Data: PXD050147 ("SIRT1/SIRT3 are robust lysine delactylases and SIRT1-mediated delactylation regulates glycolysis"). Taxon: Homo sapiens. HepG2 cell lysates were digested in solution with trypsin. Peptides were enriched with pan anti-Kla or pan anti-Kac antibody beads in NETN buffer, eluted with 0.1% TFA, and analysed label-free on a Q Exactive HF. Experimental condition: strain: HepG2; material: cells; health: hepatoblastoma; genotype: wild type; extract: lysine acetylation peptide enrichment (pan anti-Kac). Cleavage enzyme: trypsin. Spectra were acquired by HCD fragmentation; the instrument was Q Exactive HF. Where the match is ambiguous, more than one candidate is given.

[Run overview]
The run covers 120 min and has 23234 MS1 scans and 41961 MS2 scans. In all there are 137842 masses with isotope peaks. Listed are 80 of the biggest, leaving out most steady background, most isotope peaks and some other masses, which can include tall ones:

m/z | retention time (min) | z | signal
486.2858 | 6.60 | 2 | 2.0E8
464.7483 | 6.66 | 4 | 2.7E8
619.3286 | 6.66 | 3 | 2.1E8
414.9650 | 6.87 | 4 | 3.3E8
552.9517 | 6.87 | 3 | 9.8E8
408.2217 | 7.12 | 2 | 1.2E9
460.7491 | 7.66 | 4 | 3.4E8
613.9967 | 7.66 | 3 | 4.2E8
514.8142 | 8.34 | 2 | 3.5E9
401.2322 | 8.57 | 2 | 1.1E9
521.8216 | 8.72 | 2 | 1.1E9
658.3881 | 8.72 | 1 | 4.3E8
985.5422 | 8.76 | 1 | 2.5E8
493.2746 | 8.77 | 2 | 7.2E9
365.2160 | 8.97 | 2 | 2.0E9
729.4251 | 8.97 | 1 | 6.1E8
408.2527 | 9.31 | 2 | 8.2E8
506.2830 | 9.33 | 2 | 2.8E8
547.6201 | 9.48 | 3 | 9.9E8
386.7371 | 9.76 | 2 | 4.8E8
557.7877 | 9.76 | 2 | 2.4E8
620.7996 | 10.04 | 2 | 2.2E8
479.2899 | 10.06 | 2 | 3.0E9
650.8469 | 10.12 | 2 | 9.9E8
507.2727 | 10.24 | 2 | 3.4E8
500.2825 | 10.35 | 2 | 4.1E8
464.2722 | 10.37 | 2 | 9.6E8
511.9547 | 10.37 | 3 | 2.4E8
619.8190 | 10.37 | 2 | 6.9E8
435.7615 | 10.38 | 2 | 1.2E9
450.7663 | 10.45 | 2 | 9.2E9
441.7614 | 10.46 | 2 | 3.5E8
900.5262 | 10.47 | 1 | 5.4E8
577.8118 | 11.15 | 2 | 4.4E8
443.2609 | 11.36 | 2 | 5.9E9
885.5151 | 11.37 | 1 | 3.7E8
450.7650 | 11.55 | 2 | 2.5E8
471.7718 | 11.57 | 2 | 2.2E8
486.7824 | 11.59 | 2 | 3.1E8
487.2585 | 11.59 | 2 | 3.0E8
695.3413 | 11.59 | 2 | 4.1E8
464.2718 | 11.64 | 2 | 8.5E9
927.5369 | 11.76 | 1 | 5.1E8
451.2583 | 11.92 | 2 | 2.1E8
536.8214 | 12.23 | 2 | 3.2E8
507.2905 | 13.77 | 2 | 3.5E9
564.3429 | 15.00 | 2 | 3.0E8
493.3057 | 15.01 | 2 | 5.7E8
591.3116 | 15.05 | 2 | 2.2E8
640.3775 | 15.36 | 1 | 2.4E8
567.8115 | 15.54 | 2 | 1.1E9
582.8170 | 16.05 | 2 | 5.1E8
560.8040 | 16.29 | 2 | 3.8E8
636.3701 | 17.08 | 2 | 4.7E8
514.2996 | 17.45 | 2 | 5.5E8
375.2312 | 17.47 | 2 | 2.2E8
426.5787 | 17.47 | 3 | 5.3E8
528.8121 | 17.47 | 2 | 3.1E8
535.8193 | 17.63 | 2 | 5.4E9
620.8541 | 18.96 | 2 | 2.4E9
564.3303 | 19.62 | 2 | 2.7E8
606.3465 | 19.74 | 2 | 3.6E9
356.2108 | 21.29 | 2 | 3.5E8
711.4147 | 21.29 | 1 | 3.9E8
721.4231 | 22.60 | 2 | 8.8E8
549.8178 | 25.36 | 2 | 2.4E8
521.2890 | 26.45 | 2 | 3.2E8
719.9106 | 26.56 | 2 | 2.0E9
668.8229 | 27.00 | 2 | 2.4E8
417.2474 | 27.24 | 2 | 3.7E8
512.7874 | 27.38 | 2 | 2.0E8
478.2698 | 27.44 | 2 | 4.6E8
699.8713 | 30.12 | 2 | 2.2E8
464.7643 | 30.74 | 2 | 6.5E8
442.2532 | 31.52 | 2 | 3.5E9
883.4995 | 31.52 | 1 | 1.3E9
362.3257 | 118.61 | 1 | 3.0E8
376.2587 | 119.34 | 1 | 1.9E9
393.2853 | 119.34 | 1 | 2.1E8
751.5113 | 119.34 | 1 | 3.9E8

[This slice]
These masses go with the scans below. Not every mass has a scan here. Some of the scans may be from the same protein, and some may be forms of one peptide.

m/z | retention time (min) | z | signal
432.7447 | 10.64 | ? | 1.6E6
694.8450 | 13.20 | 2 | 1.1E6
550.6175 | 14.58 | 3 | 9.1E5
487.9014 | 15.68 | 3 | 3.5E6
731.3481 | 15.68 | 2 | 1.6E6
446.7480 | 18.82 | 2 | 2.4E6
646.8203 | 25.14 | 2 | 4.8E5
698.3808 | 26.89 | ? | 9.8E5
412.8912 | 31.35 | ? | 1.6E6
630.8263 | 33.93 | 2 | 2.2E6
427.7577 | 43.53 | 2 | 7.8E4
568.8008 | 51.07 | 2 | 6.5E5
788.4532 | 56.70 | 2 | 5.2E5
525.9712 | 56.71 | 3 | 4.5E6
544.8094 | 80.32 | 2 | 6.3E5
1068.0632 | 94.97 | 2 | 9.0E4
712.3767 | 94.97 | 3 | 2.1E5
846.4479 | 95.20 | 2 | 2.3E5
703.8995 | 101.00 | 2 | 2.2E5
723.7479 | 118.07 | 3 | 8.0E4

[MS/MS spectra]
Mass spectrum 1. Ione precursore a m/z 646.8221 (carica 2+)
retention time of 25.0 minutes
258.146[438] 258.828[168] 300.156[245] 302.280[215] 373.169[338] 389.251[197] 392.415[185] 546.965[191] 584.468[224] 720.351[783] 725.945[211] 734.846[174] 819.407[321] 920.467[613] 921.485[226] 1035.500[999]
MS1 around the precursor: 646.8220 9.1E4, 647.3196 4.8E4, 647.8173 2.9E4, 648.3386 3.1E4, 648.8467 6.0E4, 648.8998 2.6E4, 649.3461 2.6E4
Assigned peaks: 258.146 (b2), 373.169 (b3), 389.251 (y3), 720.351 (y6), 819.407 (y7), 920.467 (y8), 1035.500 (y9)
Candidate peptides: {"SK[+42.0106]DTVSEDTIR": "confident"}
Source protein: Ribosome-recycling factor, mitochondrial (MRRF, Q96E11)

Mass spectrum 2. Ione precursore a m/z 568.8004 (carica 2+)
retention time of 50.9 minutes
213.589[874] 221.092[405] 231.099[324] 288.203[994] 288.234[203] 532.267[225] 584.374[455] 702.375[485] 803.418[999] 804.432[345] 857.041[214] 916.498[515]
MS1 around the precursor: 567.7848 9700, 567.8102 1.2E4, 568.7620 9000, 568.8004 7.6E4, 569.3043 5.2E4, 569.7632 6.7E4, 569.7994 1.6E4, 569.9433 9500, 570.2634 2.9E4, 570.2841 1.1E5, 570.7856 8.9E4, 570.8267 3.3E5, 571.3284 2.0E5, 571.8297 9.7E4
Assigned peaks: 221.092 (b2), 288.203 (y2), 532.267 (y4), 702.375 (y5), 803.418 (y6), 916.498 (y7)
Candidate peptides: {"GYLTK[+42.0106]EDLR": "confident"}
Source protein: Protein S100-A10 (S100A10, P60903)

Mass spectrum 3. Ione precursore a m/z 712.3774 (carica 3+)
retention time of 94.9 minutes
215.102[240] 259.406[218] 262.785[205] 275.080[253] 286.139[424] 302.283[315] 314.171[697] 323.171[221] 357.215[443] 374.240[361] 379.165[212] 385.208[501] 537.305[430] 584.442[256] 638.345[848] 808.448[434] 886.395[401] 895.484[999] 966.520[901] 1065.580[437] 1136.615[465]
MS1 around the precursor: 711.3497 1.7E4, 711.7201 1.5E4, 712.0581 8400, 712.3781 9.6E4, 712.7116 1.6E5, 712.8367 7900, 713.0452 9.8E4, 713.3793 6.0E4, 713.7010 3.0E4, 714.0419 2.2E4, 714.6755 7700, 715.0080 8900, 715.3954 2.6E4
Assigned peaks: 215.102 (b2), 275.080 (int. NC[+57.0215]), 286.139 (int. DVA), 314.171 (b3), 357.215 (y3-NH3), 374.240 (y3), 385.208 (b4), 537.305 (y4), 638.345 (y5), 808.448 (y6), 886.395 (b9), 895.484 (y7), 966.520 (y8), 1065.580 (y9), 1136.615 (y10)
Candidate peptides: {"VDVAVNC[+57.0215]AGIAVASK[+42.0106]TYNLK": "confident"}
Source protein: 3-hydroxyacyl-CoA dehydrogenase type-2 (HSD17B10, Q99714)

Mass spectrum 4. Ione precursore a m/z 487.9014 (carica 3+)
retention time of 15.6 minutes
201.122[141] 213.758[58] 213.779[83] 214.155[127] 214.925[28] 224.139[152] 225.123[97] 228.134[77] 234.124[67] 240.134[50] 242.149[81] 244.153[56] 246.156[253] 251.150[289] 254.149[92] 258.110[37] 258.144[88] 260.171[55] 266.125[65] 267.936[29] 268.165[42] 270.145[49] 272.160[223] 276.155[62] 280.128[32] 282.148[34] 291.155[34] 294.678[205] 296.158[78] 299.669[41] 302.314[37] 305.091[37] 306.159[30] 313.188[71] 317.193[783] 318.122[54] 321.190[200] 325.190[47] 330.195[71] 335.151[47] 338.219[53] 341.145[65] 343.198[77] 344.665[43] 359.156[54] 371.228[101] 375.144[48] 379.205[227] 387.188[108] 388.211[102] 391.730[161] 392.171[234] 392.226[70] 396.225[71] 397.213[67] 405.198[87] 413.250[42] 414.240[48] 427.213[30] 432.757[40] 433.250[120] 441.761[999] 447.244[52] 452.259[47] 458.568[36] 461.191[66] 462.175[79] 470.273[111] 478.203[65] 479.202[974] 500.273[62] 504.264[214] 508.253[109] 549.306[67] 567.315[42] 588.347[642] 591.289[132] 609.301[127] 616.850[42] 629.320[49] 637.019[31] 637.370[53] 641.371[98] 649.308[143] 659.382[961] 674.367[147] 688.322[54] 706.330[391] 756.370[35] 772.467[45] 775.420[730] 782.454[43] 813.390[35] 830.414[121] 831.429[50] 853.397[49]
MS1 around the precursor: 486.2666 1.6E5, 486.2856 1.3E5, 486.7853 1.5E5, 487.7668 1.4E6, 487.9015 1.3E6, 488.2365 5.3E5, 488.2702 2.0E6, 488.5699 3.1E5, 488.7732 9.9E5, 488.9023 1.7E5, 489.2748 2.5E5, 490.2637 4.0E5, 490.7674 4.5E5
Assigned peaks: 251.150 (b2), 305.091 (int. SGC[+57.0215]), 318.122 (y2-NH3), 335.151 (y2), 341.145 (int. QET-H2O), 344.665 (y6-H2O^2+), 359.156 (int. QET), 375.144 (y3-NH3), 379.205 (b3), 392.171 (y3), 461.191 (y4-H2O), 462.175 (y4-NH3), 479.202 (y4), 508.253 (b4), 591.289 (b5-H2O), 609.301 (b5), 649.308 (y5), 688.322 (y6-H2O), 706.330 (y6), 756.370 (b6), 813.390 (b7), 853.397 (y7)
Candidate peptides: {"IHQETFGK[+42.0106]SGC[+57.0215]R": "confident"}
Source protein: Splicing factor 3B subunit 3 (SF3B3, Q15393)

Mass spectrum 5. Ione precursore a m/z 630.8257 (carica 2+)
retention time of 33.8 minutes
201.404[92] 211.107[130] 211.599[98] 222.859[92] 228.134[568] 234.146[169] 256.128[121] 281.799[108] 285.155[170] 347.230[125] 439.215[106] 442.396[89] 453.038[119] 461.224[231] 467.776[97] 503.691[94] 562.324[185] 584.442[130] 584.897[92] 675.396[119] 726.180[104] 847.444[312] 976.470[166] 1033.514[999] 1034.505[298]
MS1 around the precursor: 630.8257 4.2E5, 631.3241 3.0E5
Assigned peaks: 211.107 (b2-NH3), 228.134 (b2), 234.146 (y2), 285.155 (b3), 347.230 (y3), 562.324 (y5), 675.396 (y6), 847.444 (y8), 1033.514 (y10)
Candidate peptides: {"GK[+42.0106]GEGDLSQLSK": "confident"}
Source protein: Spliceosome-associated protein CWC15 homolog (CWC15, Q9P013)

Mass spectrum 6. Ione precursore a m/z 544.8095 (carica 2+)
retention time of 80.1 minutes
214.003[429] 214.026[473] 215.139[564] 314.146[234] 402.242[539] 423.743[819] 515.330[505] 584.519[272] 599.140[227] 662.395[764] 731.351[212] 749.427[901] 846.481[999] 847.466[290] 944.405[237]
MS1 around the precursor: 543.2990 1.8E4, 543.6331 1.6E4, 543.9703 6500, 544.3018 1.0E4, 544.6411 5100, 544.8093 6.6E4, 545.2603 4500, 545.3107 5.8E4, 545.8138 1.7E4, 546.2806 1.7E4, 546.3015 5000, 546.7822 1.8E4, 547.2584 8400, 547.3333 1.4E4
Assigned peaks: 215.139 (a2), 402.242 (y3), 423.743 (y7^2+), 515.330 (y4), 662.395 (y5), 749.427 (y6), 846.481 (y7)
Candidate peptides: {"ELPSFLGK[+42.0106]R": "confident"}
Source protein: Protein S100-A4 (S100A4, P26447)

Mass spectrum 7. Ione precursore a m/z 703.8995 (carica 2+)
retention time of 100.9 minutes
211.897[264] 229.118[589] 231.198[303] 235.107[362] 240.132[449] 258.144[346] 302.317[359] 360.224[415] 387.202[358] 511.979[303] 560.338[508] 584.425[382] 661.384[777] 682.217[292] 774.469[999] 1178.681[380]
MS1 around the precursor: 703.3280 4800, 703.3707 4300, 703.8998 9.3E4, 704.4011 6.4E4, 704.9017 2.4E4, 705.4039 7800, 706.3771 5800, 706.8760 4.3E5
Assigned peaks: 229.118 (b2), 235.107 (int. FS), 240.132 (int. SK[+42.0106]-H2O), 258.144 (int. SK[+42.0106]), 360.224 (y3), 560.338 (y5), 661.384 (y6), 774.469 (y7), 1178.681 (y10)
Candidate peptides: {"IDFSK[+42.0106]LTSLNVK": "fairly confident"}
Source protein: Polypyrimidine tract-binding protein 1 (PTBP1, P26599) (or a close relative)

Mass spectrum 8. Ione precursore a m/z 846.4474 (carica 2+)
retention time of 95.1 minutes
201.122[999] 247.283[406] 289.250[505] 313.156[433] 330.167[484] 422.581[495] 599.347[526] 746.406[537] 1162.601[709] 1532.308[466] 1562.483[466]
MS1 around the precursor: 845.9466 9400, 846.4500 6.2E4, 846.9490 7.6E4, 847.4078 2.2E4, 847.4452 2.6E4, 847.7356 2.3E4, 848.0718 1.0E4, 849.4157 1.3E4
Assigned peaks: 201.122 (b2), 330.167 (b3), 599.347 (y5), 746.406 (y6), 1162.601 (y10)
Candidate peptides: {"SLESLDTSLFAK[+42.0106]NPK": "leaning", "SLESLDTSLFAKNPK[+42.0106]": "doubtful"}
Source protein: Splicing factor 3A subunit 3 (SF3A3, Q12874)

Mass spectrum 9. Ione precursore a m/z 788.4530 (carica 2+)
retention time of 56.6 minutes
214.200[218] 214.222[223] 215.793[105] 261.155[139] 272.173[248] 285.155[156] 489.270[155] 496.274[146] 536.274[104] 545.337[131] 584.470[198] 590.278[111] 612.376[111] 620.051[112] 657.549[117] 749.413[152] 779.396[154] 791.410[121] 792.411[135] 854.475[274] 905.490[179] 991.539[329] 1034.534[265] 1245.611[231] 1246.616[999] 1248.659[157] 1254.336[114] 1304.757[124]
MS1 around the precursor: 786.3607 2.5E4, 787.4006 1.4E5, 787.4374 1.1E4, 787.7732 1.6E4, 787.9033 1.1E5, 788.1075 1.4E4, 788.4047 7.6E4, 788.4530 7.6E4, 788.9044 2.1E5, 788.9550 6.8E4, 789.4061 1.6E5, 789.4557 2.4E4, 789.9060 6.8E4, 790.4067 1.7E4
Assigned peaks: 272.173 (y2), 496.274 (y8^2+), 612.376 (y5), 854.475 (y7), 991.539 (y8), 1248.659 (y10), 1304.757 (b11)
Candidate peptides: {"ITLSK[+42.0106]HQNVQLPR": "fairly confident"}
Source protein: Polypyrimidine tract-binding protein 1 (PTBP1, P26599)

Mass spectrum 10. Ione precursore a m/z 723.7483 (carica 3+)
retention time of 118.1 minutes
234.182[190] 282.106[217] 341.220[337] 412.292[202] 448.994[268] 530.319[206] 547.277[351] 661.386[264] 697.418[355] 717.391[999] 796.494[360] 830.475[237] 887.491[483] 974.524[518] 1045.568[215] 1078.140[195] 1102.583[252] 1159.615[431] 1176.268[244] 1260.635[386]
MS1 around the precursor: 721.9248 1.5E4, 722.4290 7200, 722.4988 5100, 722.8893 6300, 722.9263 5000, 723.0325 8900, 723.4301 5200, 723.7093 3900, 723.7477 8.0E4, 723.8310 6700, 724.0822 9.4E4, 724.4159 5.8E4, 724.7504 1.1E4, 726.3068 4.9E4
Assigned peaks: 341.220 (int. K[+42.0106]GL), 547.277 (y5), 661.386 (b15-H2O^2+), 697.418 (b7), 717.391 (y7), 796.494 (b8), 830.475 (y8), 887.491 (y9), 974.524 (y10), 1045.568 (y11), 1102.583 (y12), 1159.615 (y13), 1260.635 (y14)
Candidate peptides: {"SVK[+42.0106]GLVAVITGGASGLGLATAER": "fairly confident"}
Source protein: 3-hydroxyacyl-CoA dehydrogenase type-2 (HSD17B10, Q99714)

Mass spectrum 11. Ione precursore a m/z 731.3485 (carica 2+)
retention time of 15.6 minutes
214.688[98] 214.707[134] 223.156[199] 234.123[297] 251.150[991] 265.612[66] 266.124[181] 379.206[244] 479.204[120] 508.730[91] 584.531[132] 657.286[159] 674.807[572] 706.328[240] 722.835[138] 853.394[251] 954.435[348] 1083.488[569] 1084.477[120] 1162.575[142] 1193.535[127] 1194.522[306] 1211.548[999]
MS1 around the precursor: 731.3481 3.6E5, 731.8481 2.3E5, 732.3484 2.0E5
The same neutral mass as scan 4, at another charge and at about the same time. The peaks in common include that scan's b2, b3, y4, y6 and y7.
Assigned peaks: 223.156 (a2), 251.150 (b2), 266.124 (int. HQ), 379.206 (b3), 479.204 (y4), 674.807 (y11^2+), 706.328 (y6), 722.835 (parent-NH3^2+), 853.394 (y7), 954.435 (y8), 1083.488 (y9), 1193.535 (y10-H2O), 1194.522 (y10-NH3), 1211.548 (y10)
Candidate peptides: {"IHQETFGK[+42.0106]SGC[+57.0215]R": "confident"}
Source protein: Splicing factor 3B subunit 3 (SF3B3, Q15393)

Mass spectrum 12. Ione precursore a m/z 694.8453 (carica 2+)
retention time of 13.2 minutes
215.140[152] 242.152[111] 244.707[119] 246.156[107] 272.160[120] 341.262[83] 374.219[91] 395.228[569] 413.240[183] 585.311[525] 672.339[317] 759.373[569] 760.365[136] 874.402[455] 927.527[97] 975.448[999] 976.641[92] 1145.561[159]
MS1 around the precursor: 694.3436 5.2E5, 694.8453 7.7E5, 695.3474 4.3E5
Assigned peaks: 215.140 (a2), 246.156 (y2), 272.160 (int. K[+42.0106]T), 374.219 (y3), 395.228 (b3-H2O), 413.240 (b3), 585.311 (y5), 672.339 (y6), 759.373 (y7), 874.402 (y8), 975.448 (y9), 1145.561 (y10)
Candidate peptides: {"ELK[+42.0106]TDSSPNQAR selected as M+1": "confident"}
Source protein: Polypyrimidine tract-binding protein 1 (PTBP1, P26599)

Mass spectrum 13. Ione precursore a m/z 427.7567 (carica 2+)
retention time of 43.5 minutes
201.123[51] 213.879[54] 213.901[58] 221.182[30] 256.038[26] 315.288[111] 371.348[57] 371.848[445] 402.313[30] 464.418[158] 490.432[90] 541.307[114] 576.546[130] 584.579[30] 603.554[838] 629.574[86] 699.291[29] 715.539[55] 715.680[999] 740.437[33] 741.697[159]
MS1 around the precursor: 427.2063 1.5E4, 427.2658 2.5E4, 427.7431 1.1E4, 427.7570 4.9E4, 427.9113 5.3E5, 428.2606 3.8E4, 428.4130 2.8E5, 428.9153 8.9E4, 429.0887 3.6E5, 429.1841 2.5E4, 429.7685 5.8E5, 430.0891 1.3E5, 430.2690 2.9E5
Assigned peaks: none made
Candidate peptides: not identified

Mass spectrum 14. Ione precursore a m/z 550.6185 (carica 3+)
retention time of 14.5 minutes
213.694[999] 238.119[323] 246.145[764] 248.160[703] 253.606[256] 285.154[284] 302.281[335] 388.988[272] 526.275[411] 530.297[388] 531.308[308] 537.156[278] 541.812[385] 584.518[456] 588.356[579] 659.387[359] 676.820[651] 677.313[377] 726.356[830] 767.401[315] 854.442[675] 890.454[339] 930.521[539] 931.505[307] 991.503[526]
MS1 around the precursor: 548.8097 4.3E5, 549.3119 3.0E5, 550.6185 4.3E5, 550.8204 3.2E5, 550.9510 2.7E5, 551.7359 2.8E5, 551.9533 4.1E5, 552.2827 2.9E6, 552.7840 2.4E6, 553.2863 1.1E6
Assigned peaks: 526.275 (y5), 530.297 (b5), 676.820 (y12^2+), 726.356 (y13^2+), 767.401 (y7), 854.442 (y8), 991.503 (y9)
Candidate peptides: {"VVVTMEHSAK[+42.0106]GNAHK": "confident"}
Source protein: Succinyl-CoA:3-ketoacid coenzyme A transferase 1, mitochondrial (OXCT1, P55809)

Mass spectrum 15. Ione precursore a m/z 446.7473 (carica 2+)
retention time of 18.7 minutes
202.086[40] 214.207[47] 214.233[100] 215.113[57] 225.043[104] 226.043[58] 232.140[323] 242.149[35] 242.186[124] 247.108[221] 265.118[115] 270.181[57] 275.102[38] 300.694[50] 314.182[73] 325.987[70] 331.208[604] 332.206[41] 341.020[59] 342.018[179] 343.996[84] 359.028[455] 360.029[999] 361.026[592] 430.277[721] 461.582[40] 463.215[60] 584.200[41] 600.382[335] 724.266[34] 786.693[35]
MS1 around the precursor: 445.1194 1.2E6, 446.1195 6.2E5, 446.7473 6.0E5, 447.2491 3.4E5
Assigned peaks: 215.113 (y2-NH3), 232.140 (y2), 242.186 (int. K[+42.0106]V-CO), 265.118 (a2), 270.181 (int. K[+42.0106]V), 275.102 (b2-H2O), 300.694 (y5^2+), 314.182 (y3-NH3), 331.208 (y3), 430.277 (y4), 463.215 (b3), 600.382 (y5)
Candidate peptides: {"EYK[+42.0106]VVGR": "confident"}
Source protein: Large ribosomal subunit protein eL20 (RPL18A, Q02543)

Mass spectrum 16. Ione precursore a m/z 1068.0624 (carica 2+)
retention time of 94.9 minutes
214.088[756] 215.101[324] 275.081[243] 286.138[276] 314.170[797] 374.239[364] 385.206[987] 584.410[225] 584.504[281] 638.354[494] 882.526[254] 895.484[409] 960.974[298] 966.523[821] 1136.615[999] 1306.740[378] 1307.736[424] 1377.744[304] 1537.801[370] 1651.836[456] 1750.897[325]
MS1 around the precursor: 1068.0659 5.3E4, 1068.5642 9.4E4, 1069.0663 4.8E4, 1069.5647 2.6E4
The same neutral mass as scan 3, at another charge and at about the same time. Recurring here: that scan's b2, b3, b4, y3, y5, y7, y8 and y10.
Assigned peaks: 215.101 (b2), 275.081 (int. NC[+57.0215]), 286.138 (int. DVA), 314.170 (b3), 374.239 (y3), 385.206 (b4), 638.354 (y5), 895.484 (y7), 966.523 (y8), 1136.615 (y10), 1306.740 (y12), 1307.736 (y12 13C), 1537.801 (y14), 1651.836 (y15), 1750.897 (y16)
Candidate peptides: {"VDVAVNC[+57.0215]AGIAVASK[+42.0106]TYNLK": "confident"}
Source protein: 3-hydroxyacyl-CoA dehydrogenase type-2 (HSD17B10, Q99714)

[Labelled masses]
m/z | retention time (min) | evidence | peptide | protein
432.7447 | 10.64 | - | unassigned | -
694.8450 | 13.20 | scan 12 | ELK[+42.0106]TDSSPNQAR selected as M+1 | PTBP1
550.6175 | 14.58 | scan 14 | VVVTMEHSAK[+42.0106]GNAHK | OXCT1
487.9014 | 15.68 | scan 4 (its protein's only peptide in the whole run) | IHQETFGK[+42.0106]SGC[+57.0215]R | SF3B3 (rests on one peptide)
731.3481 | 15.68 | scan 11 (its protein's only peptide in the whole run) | IHQETFGK[+42.0106]SGC[+57.0215]R | SF3B3 (rests on one peptide)
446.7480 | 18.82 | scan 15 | EYK[+42.0106]VVGR | RPL18A
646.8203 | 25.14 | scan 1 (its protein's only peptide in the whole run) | SK[+42.0106]DTVSEDTIR | MRRF (rests on one peptide)
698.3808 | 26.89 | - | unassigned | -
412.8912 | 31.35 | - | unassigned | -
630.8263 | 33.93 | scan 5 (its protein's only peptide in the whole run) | GK[+42.0106]GEGDLSQLSK | CWC15 (rests on one peptide)
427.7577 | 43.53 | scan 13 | unassigned | -
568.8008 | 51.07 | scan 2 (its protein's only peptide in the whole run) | GYLTK[+42.0106]EDLR | S100A10 (rests on one peptide)
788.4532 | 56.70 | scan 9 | ITLSK[+42.0106]HQNVQLPR | PTBP1
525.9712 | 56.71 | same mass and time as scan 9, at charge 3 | ITLSK[+42.0106]HQNVQLPR | PTBP1
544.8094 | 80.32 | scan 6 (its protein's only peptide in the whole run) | ELPSFLGK[+42.0106]R | S100A4 (rests on one peptide)
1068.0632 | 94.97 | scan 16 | VDVAVNC[+57.0215]AGIAVASK[+42.0106]TYNLK | HSD17B10
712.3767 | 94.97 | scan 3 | VDVAVNC[+57.0215]AGIAVASK[+42.0106]TYNLK | HSD17B10
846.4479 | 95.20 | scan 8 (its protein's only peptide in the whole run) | SLESLDTSLFAK[+42.0106]NPK (site uncertain) | SF3A3 (rests on one peptide)
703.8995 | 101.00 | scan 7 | IDFSK[+42.0106]LTSLNVK | PTBP1 (or a close relative)
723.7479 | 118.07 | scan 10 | SVK[+42.0106]GLVAVITGGASGLGLATAER | HSD17B10

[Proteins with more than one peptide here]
- Scans 3, 10 and 16: 2 peptides of 3-hydroxyacyl-CoA dehydrogenase type-2 (HSD17B10, Q99714). These scans cover residues 7-29 and 85-104 of its 261 residues.
- Scans 7, 9 and 12: 3 peptides of Polypyrimidine tract-binding protein 1 (PTBP1, P26599). These scans cover residues 135-146, 255-266 and 432-444 of its 557 residues. 1 of the peptides could also come from a close relative.